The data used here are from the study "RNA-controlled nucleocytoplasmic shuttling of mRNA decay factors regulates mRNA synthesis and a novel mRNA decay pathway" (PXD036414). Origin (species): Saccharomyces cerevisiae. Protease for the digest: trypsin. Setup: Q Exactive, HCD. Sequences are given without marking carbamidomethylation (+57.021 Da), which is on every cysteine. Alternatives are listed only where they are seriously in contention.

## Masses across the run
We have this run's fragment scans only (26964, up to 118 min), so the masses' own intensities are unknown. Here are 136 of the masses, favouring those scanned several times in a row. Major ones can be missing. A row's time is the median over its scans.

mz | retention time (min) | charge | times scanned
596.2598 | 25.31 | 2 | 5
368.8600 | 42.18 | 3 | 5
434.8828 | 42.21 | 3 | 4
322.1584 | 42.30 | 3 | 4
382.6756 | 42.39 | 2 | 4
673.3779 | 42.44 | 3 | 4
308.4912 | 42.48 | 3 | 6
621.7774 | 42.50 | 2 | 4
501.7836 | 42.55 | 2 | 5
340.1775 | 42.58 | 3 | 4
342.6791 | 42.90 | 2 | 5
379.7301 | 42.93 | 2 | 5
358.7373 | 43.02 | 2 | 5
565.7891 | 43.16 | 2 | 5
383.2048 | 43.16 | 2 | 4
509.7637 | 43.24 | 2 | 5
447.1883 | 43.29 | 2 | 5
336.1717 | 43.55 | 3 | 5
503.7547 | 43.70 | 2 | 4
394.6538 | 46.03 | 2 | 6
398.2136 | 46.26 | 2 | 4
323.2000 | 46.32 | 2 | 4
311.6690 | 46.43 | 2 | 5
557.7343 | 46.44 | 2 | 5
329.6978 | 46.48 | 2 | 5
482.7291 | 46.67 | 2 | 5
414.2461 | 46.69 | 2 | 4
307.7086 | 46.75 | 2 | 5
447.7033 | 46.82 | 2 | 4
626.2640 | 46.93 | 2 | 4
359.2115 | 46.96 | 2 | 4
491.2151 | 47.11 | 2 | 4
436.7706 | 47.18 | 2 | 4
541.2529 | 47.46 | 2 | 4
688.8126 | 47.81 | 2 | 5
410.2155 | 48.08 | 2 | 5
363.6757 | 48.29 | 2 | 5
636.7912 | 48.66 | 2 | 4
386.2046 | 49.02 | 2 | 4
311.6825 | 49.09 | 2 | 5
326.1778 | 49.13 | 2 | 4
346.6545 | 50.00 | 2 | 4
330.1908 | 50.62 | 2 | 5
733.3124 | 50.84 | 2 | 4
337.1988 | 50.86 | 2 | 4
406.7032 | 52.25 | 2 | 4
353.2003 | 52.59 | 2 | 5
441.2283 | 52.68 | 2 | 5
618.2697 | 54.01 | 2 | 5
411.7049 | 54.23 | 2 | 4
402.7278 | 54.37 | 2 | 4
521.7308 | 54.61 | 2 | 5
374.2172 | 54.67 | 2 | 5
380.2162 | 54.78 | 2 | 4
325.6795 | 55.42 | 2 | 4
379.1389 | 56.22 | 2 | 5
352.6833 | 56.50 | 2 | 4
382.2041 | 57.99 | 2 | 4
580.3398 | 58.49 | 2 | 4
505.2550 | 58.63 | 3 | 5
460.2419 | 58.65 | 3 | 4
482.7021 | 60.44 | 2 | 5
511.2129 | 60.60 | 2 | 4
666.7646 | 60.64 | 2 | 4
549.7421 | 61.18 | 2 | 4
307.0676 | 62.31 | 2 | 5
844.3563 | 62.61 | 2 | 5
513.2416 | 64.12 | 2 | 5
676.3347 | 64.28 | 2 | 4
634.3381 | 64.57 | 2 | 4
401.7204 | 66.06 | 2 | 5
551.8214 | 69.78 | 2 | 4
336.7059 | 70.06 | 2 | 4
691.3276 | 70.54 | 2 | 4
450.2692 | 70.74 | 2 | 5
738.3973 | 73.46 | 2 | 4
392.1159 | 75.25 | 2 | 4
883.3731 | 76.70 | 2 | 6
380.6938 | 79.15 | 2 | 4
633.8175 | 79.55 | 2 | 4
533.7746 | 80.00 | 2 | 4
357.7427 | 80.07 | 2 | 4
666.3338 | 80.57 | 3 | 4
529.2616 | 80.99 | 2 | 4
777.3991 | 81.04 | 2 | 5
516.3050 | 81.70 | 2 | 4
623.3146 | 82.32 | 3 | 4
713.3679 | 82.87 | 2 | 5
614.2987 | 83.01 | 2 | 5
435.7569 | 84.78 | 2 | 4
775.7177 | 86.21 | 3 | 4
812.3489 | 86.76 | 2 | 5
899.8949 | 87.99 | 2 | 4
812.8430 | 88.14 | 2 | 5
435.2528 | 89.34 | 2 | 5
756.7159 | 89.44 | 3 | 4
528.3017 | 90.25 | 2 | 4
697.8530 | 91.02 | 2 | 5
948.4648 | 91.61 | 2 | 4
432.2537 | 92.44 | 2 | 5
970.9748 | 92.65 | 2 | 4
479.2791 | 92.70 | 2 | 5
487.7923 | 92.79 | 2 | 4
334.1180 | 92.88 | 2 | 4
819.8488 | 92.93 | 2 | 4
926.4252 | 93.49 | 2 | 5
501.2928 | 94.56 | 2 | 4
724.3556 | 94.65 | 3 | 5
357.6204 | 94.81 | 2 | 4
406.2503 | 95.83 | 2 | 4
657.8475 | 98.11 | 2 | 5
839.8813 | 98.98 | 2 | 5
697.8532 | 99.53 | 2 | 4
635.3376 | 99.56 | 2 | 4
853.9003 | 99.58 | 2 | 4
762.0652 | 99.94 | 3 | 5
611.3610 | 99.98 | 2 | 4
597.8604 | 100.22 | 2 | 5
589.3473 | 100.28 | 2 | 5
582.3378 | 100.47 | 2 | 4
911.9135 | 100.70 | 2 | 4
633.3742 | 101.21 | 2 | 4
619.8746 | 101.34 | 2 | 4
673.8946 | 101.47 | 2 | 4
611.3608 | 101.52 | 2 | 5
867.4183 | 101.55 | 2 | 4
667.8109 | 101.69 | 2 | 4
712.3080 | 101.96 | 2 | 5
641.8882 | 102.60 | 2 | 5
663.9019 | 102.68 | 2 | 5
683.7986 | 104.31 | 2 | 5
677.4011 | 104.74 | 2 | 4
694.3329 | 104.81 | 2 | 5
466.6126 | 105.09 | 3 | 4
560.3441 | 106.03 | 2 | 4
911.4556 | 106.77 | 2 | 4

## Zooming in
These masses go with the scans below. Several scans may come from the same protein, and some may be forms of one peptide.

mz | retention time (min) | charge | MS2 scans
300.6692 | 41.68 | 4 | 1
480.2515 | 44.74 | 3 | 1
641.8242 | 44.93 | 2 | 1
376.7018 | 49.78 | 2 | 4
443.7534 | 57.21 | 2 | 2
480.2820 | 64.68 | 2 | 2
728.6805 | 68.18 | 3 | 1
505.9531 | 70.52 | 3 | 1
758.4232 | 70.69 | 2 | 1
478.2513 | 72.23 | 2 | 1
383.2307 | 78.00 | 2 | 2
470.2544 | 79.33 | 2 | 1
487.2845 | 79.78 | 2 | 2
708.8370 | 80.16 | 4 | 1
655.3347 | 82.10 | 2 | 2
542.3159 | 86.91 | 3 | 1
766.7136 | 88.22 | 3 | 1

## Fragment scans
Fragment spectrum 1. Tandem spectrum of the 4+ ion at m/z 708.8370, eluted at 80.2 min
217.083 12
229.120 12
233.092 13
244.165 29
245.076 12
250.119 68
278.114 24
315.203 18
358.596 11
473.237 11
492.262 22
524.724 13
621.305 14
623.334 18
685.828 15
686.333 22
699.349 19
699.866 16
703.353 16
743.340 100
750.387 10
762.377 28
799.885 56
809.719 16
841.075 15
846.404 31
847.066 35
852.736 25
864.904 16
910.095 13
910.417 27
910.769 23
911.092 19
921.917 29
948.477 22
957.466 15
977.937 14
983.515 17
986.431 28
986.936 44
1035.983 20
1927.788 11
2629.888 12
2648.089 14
Peak identities:
- 244.165: y2 +PK
- 315.203: y3 +A
- 983.515: y9
- 492.262: y9^2
- 621.305: y11^2 +EE
- 685.828: y12^2 +E
- 743.340: y13^2 +D
- 799.885: y14^2 +I
- 921.917: y16^2 +DE
- 986.431: y17^2 +E
- 1035.983: y18^2 +V
- 809.719: y21^3 +DKL
- 278.114: b2 +NY
- 762.377: b6
- 250.119: a2
- 217.083: internal ED-CO
- 229.120: internal VE
- 245.076: internal ED
- 686.333: y12^2 13C
- 986.936: y17^2 13C
Sequence: NYQDKLVEDEIDEEEGPQKEEAPK
Confidence in the match: 0.99

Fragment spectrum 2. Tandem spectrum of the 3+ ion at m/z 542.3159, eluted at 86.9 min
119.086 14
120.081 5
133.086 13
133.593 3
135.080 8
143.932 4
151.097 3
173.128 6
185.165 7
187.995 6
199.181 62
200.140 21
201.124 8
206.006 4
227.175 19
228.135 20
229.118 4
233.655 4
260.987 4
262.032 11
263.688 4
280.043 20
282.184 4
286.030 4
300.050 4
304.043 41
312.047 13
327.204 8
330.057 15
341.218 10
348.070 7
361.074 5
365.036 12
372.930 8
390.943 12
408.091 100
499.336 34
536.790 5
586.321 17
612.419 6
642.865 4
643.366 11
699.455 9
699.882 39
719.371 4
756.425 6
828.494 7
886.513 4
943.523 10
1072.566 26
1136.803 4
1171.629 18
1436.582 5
Peak identities:
- 499.336: y4
- 612.419: y5 +L
- 699.455: y6 +S
- 828.494: y7 +E
- 943.523: y8 +D
- 1072.566: y9 +E
- 536.790: y9^2
- 1171.629: y10 +V
- 586.321: y10^2
- 642.865: y11^2 +L
- 699.882: y12^2 +N
- 756.425: y13^2 +I
- 227.175: b2 +LI
- 341.218: b3 +N
- 199.181: a2
- 327.204: internal NLV
Sequence: LINLVEDESLPVRK
Confidence in the match: 0.99

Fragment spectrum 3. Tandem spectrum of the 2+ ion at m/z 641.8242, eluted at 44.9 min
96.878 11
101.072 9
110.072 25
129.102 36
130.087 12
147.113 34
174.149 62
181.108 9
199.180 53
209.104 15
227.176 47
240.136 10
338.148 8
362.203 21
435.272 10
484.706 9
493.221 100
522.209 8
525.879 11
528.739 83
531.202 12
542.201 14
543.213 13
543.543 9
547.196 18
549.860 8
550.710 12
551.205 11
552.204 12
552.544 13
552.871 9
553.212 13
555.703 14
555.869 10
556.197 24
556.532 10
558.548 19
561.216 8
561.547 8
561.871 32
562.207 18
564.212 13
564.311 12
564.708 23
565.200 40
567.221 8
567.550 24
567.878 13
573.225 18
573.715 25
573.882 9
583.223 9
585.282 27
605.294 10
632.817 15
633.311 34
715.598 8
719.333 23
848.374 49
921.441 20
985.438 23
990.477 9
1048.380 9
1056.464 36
Peak identities:
- 147.113: y1 +K
- 362.203: y3 +SQ
- 605.294: y5 +NE
- 719.333: y6 +N
- 848.374: y7 +E
- 985.438: y8 +H
- 493.221: y8^2
- 1056.464: y9 +A
- 528.739: y9^2
- 585.282: y10^2 +L
- 227.176: b2 +LL
- 435.272: b4 +AH
- 564.311: b5 +E
- 921.441: b8 +NNE
- 129.102: y1-H2O
- 130.087: y1-NH3
- 484.706: y8-NH3^2
- 199.180: a2
- 632.817: precursor-H2O^2
- 633.311: precursor-NH3^2
- 181.108: internal AH-CO
- 209.104: internal AH
- 338.148: internal AHE
- 101.072: imm(Q)
- 110.072: imm(H)
Sequence: LLAHENNESQK
Confidence in the match: 0.99

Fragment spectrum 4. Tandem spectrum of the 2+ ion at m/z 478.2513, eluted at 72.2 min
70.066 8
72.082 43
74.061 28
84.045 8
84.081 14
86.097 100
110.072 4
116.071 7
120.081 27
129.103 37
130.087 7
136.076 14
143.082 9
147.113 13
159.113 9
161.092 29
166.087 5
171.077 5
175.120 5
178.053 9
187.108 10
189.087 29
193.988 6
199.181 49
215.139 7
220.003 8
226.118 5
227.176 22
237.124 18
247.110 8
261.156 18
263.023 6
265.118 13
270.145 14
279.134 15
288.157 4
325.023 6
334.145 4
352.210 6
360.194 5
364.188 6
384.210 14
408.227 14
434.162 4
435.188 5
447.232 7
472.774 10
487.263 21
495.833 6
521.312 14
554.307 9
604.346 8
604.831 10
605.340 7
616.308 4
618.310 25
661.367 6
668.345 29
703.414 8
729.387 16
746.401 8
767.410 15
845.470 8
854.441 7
Peak identities:
- 147.113: y1 +K
- 261.156: y2 +N
- 408.227: y3 +F
- 521.312: y4 +I
- 668.345: y5 +M[Oxidation]
- 767.410: y6 +V
- 384.210: y6^2
- 854.441: y7 +S
- 189.087: b2 +TS
- 288.157: b3 +V
- 435.188: b4 +M[Oxidation]
- 129.103: y1-H2O
- 130.087: y1-NH3
- 604.346: y5-CH4SO
- 703.414: y6-CH4SO
- 352.210: y6-CH4SO^2
- 171.077: b2-H2O
- 270.145: b3-H2O
- 74.061: a1
- 161.092: a2
- 159.113: internal SV-CO
- 187.108: internal SV
- 247.110: internal VM[Oxidation]
- 334.145: internal SVM[Oxidation]
- 360.194: internal VM[Oxidation]I
- 72.082: imm(V)
- 84.081: imm(K-NH3)
- 86.097: imm(L/I)
- 120.081: imm(F)
Sequence: TSVM[Oxidation]IFNK
Confidence in the match: 0.99

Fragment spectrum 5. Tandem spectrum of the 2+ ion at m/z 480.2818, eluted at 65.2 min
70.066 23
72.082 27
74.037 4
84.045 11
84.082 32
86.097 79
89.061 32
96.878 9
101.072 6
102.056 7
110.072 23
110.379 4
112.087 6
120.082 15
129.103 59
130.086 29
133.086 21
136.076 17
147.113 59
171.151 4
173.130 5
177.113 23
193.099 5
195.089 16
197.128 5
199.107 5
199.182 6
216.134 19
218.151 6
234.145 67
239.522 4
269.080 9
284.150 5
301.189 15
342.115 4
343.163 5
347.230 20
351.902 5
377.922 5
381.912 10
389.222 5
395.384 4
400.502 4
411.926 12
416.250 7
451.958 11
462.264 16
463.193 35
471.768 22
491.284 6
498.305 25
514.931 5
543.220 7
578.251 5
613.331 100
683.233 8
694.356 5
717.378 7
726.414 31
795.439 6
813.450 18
Peak identities:
- 147.113: y1 +K
- 234.145: y2 +S
- 347.230: y3 +I
- 498.305: b4
- 613.331: b5 +D
- 726.414: b6 +I
- 813.450: b7 +S
- 129.103: y1-H2O
- 130.086: y1-NH3
- 216.134: y2-H2O
- 795.439: b7-H2O
- 471.768: precursor-NH3^2
- 84.082: imm(K-NH3)
- 86.097: imm(L/I)
- 112.087: imm(R-NH3)
Sequence: RILDDISK
Confidence in the match: 0.95

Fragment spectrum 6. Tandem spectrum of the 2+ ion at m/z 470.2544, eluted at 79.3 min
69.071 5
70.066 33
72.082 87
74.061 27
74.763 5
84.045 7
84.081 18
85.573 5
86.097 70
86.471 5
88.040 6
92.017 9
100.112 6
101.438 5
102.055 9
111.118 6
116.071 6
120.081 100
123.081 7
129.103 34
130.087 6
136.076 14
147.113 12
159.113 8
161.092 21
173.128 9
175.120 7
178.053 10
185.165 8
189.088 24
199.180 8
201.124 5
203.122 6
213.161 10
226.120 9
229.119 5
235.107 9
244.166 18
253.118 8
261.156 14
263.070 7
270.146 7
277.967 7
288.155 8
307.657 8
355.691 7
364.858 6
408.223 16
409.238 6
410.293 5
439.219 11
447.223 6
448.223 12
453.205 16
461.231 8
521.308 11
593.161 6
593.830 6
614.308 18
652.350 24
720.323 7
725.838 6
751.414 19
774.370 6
Against scan 4, the neutral mass is about 15.99 Da lighter. Recurring here: that scan's b2, b3, y1, y2, y3 and y4. Moved by the same mass: scan 4's y5 to 652.350, y6 to 751.414.
Peak identities:
- 147.113: y1 +K
- 261.156: y2 +N
- 408.223: y3 +F
- 521.308: y4 +I
- 652.350: y5 +M
- 751.414: y6 +V
- 189.088: b2 +TS
- 288.155: b3 +V
- 129.103: y1-H2O
- 130.087: y1-NH3
- 270.146: b3-H2O
- 74.061: a1
- 161.092: a2
- 72.082: imm(V)
- 84.081: imm(K-NH3)
- 86.097: imm(L/I)
- 120.081: imm(F)
Sequence: TSVMIFNK
Confidence in the match: 0.99

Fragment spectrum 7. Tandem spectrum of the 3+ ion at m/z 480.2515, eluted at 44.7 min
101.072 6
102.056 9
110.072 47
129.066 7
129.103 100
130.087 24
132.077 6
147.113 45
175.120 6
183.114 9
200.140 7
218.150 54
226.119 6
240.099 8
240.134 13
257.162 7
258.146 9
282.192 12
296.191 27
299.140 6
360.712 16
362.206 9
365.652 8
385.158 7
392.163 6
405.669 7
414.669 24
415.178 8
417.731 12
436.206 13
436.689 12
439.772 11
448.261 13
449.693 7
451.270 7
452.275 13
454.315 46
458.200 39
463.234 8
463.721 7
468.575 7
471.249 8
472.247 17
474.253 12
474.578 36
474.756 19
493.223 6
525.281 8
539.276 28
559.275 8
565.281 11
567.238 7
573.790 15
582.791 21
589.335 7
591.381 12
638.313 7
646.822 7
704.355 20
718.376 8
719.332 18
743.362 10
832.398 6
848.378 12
Relative to scan 3, this peptide measures about 156.10 Da heavier. Shared peaks include that scan's y1, y3, y6, y7 and y8^2. Moved by the same mass: that scan's b4 to 591.381 (b5 here).
Peak identities:
- 147.113: y1 +K
- 362.206: y3 +SQ
- 719.332: y6 +NNE
- 848.378: y7 +E
- 493.223: y8^2 +H
- 454.315: b4
- 591.381: b5 +H
- 296.191: b5^2
- 360.712: b6^2 +E
- 417.731: b7^2 +N
- 474.756: b8^2 +N
- 539.276: b9^2 +E
- 582.791: b10^2 +S
- 646.822: b11^2 +Q
- 129.103: y1-H2O
- 130.087: y1-NH3
- 257.162: y2-H2O
- 258.146: y2-NH3
- 573.790: b10-H2O^2
- 638.313: b11-NH3^2
- 474.253: precursor-H2O^3
- 474.578: precursor-NH3^3
- 101.072: imm(Q)
- 102.056: imm(E)
- 110.072: imm(H)
Sequence: RLLAHENNESQK
Confidence in the match: 0.99

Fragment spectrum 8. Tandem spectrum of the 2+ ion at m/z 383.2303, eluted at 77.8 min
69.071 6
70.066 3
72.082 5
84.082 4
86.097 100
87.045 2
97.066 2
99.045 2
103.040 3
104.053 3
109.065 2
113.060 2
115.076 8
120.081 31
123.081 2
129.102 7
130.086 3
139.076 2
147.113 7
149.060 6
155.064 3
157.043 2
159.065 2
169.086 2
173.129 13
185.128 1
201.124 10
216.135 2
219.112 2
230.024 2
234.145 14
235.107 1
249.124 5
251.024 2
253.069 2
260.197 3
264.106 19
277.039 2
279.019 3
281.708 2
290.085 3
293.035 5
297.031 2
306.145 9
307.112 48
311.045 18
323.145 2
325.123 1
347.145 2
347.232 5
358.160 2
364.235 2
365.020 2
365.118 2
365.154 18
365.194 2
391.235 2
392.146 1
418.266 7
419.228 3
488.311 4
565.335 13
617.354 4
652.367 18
Peak identities:
- 147.113: y1 +K
- 234.145: y2 +S
- 347.232: y3 +I
- 418.266: y4 +A
- 565.335: y5 +F
- 652.367: y6 +S
- 201.124: b2 +IS
- 419.228: b4 +FA
- 129.102: y1-H2O
- 130.086: y1-NH3
- 216.135: y2-H2O
- 173.129: a2
- 391.235: a4
- 185.128: internal AI
- 219.112: internal FA
- 235.107: internal SF
- 306.145: internal SFA
- 84.082: imm(K-NH3)
- 86.097: imm(L/I)
- 120.081: imm(F)
Sequence: ISFAISK
Confidence in the match: 0.99

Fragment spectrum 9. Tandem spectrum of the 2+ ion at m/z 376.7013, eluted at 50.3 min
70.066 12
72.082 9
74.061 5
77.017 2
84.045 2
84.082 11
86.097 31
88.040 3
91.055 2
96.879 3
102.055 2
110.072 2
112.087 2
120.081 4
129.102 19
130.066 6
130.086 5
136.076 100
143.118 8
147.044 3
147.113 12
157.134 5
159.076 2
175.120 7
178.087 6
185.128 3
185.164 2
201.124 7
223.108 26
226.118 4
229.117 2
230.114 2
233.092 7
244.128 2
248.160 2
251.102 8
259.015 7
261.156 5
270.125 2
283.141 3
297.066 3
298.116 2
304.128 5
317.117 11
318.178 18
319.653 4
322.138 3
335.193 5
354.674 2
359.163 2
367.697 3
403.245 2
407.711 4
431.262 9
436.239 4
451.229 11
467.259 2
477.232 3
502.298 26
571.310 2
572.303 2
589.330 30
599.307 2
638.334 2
Peak identities:
- 147.113: y1 +K
- 261.156: y2 +N
- 318.178: y3 +G
- 431.262: y4 +I
- 502.298: y5 +A
- 589.330: y6 +S
- 251.102: b2 +YS
- 322.138: b3 +A
- 129.102: y1-H2O
- 130.086: y1-NH3
- 244.128: y2-NH3
- 572.303: y6-NH3
- 233.092: b2-H2O
- 304.128: b3-H2O
- 223.108: a2
- 367.697: precursor-H2O^2
- 157.134: internal AI-CO
- 159.076: internal SA
- 185.128: internal AI
- 84.082: imm(K-NH3)
- 86.097: imm(L/I)
- 136.076: imm(Y)
Sequence: YSAIGNK
Confidence in the match: 0.99

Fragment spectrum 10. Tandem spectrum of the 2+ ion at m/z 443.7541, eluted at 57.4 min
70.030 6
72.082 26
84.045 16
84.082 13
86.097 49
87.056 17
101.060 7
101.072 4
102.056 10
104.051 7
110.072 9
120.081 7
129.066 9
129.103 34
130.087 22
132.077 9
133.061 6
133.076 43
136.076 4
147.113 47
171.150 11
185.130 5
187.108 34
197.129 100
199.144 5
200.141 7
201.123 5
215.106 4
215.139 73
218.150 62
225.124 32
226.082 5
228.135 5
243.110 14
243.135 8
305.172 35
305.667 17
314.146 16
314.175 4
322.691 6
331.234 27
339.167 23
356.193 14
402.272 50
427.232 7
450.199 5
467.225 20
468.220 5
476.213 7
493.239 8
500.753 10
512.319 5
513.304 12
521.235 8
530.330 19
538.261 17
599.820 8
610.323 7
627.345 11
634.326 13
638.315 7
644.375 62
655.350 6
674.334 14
Peak identities:
- 147.113: y1 +K
- 218.150: y2 +A
- 331.234: y3 +L
- 402.272: y4 +A
- 530.330: y5 +Q
- 644.375: y6 +N
- 322.691: y6^2
- 243.135: b2 +EL
- 129.103: y1-H2O
- 130.087: y1-NH3
- 200.141: y2-H2O
- 201.123: y2-NH3
- 513.304: y5-NH3
- 627.345: y6-NH3
- 314.175: y6-NH3^2
- 225.124: b2-H2O
- 339.167: b3-H2O
- 467.225: b4-H2O
- 538.261: b5-H2O
- 102.056: a1
- 215.139: a2
- 185.130: internal AL
- 228.135: internal LN
- 243.110: internal NQ
- 314.146: internal NQA
- 356.193: internal LNQ
- 427.232: internal LNQA
- 84.045: imm(E-H2O)
- 84.082: imm(K-NH3)
- 86.097: imm(L/I)
- 87.056: imm(N)
- 101.072: imm(Q)
Sequence: ELNQALAK
Confidence in the match: 0.99

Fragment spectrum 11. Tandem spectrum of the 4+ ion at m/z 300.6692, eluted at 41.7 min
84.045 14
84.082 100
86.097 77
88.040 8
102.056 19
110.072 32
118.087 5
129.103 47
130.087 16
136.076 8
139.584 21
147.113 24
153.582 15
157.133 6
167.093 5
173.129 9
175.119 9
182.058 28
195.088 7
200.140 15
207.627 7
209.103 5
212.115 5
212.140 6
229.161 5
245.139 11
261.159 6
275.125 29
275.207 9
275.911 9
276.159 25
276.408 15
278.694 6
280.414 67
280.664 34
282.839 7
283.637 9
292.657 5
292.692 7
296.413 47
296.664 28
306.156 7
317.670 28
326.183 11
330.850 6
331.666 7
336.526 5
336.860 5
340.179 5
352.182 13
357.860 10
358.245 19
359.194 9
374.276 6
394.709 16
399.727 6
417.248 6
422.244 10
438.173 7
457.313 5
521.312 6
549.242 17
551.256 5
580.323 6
Peak identities:
- 147.113: y1 +K
- 275.207: y2 +K
- 422.244: y3 +M[Oxidation]
- 521.312: y4 +V
- 261.159: y4^2
- 212.140: y5^3 +I
- 357.860: y9^3
- 283.637: b5^2
- 340.179: b6^2 +I
- 129.103: y1-H2O
- 130.087: y1-NH3
- 358.245: y3-CH4SO
- 457.313: y4-CH4SO
- 229.161: y4-CH4SO^2
- 306.156: b3-NH3
- 153.582: b3-NH3^2
- 549.242: b5-NH3
- 275.125: b5-NH3^2
- 331.666: b6-NH3^2
- 296.413: precursor-NH3^4
- 438.173: internal GHEN
- 84.045: imm(E-H2O)
- 84.082: imm(K-NH3)
- 86.097: imm(L/I)
- 102.056: imm(E)
- 110.072: imm(H)
- 296.664: precursor-NH3^4 13C
Sequence: KGHENIVM[Oxidation]KK
Confidence in the match: 0.99

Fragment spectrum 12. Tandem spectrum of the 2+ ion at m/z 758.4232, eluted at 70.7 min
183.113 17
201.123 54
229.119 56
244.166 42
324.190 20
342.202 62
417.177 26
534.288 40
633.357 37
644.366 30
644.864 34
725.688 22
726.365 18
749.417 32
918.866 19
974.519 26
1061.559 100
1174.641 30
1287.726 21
Peak identities:
- 534.288: y5
- 633.357: y6 +V
- 974.519: y9 +NQV
- 1061.559: y10 +S
- 1174.641: y11 +L
- 1287.726: y12 +L
- 644.366: y12^2
- 229.119: b2 +EV
- 342.202: b3 +L
- 324.190: b3-H2O
- 201.123: a2
- 749.417: precursor-H2O^2
- 644.864: y12^2 13C
Sequence: EVLLSNQVVGDSKK
Confidence in the match: 0.90

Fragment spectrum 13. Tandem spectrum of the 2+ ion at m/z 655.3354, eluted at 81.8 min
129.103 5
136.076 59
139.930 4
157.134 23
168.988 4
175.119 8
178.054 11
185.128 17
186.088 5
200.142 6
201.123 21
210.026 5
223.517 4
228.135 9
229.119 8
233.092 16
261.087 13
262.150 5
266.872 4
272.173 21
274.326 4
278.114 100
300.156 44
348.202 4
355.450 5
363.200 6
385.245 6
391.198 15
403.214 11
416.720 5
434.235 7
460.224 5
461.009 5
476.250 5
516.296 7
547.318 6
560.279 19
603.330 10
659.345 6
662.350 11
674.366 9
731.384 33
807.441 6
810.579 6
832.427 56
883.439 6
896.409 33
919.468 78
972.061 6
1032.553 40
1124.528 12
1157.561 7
Peak identities:
- 175.119: y1 +R
- 272.173: y2 +P
- 403.214: y3 +M
- 516.296: y4 +I
- 603.330: y5 +S
- 674.366: y6 +A
- 731.384: y7 +G
- 832.427: y8 +T
- 416.720: y8^2
- 919.468: y9 +S
- 1032.553: y10 +I
- 278.114: b2 +YN
- 391.198: b3 +I
- 261.087: b2-NH3
- 460.224: b4-H2O
- 363.200: a3
- 201.123: internal IS
- 228.135: internal NI
- 136.076: imm(Y)
Sequence: YNISTGASIMPR
Confidence in the match: 0.99

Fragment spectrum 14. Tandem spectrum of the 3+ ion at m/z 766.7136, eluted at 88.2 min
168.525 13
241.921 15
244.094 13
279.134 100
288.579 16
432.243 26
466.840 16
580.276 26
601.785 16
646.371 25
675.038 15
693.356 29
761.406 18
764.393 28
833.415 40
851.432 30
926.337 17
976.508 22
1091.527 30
Peak identities:
- 432.243: y4
- 646.371: y6 +LT
- 761.406: y7 +D
- 976.508: y9 +NT
- 1091.527: y10 +D
- 580.276: b5
- 693.356: b6 +L
- 764.393: b7 +A
- 851.432: b8 +S
- 601.785: y11-NH3^2
- 833.415: b8-H2O
- 244.094: internal DQ
Sequence: ALHEELASLDQDNTDLTGLDK
Confidence in the match: 0.90

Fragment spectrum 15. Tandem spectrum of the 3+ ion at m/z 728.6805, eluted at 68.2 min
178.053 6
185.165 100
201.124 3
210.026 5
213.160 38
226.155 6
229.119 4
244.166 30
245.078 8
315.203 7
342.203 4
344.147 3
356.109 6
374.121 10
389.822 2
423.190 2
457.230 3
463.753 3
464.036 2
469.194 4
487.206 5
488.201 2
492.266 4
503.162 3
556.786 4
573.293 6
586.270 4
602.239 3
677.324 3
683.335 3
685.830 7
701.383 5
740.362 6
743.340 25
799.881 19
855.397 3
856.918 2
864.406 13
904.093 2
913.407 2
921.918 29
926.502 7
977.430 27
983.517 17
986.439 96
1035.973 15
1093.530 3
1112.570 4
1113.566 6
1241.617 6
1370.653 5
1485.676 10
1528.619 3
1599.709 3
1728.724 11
Relative to scan 1, this peptide measures about 648.30 Da lighter. The peaks in common include scan 1's y9, y9^2, y12^2, y13^2, y14^2, y16^2, y17^2 and y18^2.
Peak identities:
- 244.166: y2 +PK
- 315.203: y3 +A
- 573.293: y5 +EE
- 701.383: y6 +K
- 926.502: y8 +PQ
- 463.753: y8^2
- 983.517: y9 +G
- 492.266: y9^2
- 1112.570: y10 +E
- 556.786: y10^2
- 1241.617: y11 +E
- 1370.653: y12 +E
- 685.830: y12^2
- 1485.676: y13 +D
- 743.340: y13^2
- 799.881: y14^2 +I
- 864.406: y15^2 +E
- 921.918: y16^2 +D
- 986.439: y17^2 +E
- 1035.973: y18^2 +V
- 213.160: b2 +LV
- 342.203: b3 +E
- 457.230: b4 +D
- 586.270: b5 +E
- 226.155: y2-H2O
- 677.324: y12-NH3^2
- 855.397: y15-H2O^2
- 913.407: y16-NH3^2
- 977.430: y17-H2O^2
- 185.165: a2
- 201.124: internal VE-CO
- 229.119: internal VE
- 245.078: internal ED
- 344.147: internal VED
- 356.109: internal EDE-H2O
- 374.121: internal EDE
- 487.206: internal EDEI
- 503.162: internal DEEE
- 683.335: internal PQKEEA
Sequence: LVEDEIDEEEGPQKEEAPK
Confidence in the match: 0.99

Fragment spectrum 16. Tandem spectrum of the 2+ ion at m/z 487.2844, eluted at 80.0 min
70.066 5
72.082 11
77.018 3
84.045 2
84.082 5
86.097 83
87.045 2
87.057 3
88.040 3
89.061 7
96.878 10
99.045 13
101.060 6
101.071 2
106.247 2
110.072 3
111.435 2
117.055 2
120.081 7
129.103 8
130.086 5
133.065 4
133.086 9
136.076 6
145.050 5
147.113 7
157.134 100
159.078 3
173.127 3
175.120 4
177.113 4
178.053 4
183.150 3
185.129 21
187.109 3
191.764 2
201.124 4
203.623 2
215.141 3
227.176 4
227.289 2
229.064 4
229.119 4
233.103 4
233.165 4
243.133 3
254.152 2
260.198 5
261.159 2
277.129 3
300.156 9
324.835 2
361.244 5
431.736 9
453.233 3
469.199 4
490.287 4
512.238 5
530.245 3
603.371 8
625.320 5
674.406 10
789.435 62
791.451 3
Peak identities:
- 147.113: y1 +K
- 260.198: y2 +I
- 361.244: y3 +T
- 490.287: y4 +E
- 603.371: y5 +L
- 674.406: y6 +A
- 789.435: y7 +D
- 185.129: b2 +AI
- 300.156: b3 +D
- 129.103: y1-H2O
- 130.086: y1-NH3
- 157.134: a2
- 201.124: internal ID-CO
- 215.141: internal TI
- 229.119: internal ID
- 243.133: internal LE
- 84.045: imm(E-H2O)
- 84.082: imm(K-NH3)
- 86.097: imm(L/I)
- 88.040: imm(D)
Sequence: AIDALETIK
Confidence in the match: 0.99

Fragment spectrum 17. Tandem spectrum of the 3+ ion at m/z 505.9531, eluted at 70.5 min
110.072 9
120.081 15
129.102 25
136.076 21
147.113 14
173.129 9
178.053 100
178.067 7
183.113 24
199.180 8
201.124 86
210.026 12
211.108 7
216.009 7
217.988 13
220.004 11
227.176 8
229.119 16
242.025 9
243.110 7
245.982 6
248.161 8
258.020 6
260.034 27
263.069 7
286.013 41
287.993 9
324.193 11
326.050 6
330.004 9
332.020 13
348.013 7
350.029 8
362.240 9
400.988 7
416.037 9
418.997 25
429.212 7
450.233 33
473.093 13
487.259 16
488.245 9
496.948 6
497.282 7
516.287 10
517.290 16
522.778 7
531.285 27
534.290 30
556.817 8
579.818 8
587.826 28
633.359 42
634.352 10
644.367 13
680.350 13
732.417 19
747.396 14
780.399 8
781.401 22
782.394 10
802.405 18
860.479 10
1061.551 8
Same neutral mass as scan 12, at another charge and at about the same time. The peaks in common include scan 12's b2, y5, y6, y10 and y12^2.
Peak identities:
- 147.113: y1 +K
- 362.240: y3 +SK
- 534.290: y5 +GD
- 633.359: y6 +V
- 732.417: y7 +V
- 860.479: y8 +Q
- 1061.551: y10 +SN
- 531.285: y10^2
- 587.826: y11^2 +L
- 644.367: y12^2 +L
- 229.119: b2 +EV
- 129.102: y1-H2O
- 516.287: y5-H2O
- 522.778: y10-NH3^2
- 211.108: b2-H2O
- 324.193: b3-H2O
- 201.124: a2
- 429.212: internal SNQV
Sequence: EVLLSNQVVGDSKK
Confidence in the match: 0.99

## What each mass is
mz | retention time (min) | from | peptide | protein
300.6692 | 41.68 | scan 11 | KGHENIVM[Oxidation]KK | PDS5
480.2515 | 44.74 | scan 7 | RLLAHENNESQK | PDS5
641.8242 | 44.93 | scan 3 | LLAHENNESQK | PDS5
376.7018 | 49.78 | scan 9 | YSAIGNK | PDS5
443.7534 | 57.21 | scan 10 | ELNQALAK | PDS5
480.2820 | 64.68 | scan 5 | RILDDISK | PDS5
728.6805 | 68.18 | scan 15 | LVEDEIDEEEGPQKEEAPK | PDS5
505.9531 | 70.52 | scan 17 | EVLLSNQVVGDSKK | PDS5
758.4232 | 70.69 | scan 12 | EVLLSNQVVGDSKK | PDS5
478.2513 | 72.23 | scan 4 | TSVM[Oxidation]IFNK | PDS5
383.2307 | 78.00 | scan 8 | ISFAISK | PDS5
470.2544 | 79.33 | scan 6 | TSVMIFNK | PDS5
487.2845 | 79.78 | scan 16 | AIDALETIK | PDS5
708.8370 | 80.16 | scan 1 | NYQDKLVEDEIDEEEGPQKEEAPK | PDS5
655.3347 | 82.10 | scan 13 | YNISTGASIMPR | PDS5
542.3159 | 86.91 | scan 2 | LINLVEDESLPVRK | PDS5
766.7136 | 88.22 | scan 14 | ALHEELASLDQDNTDLTGLDK | PDS5

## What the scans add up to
- Scans 1, 2, 3, 4, 5, 6, 7, 8, 9, 10, 11, 12, 13, 14, 15, 16 and 17: 15 peptides of Sister chromatid cohesion protein PDS5 (PDS5, Q04264). These scans cover residues 34-54, 358-365, 377-384, 515-521, 564-572, 616-627, 670-677, 818-831, 846-852, 945-958, 1079-1102, 1197-1208 and 1248-1257 of its 1277 residues.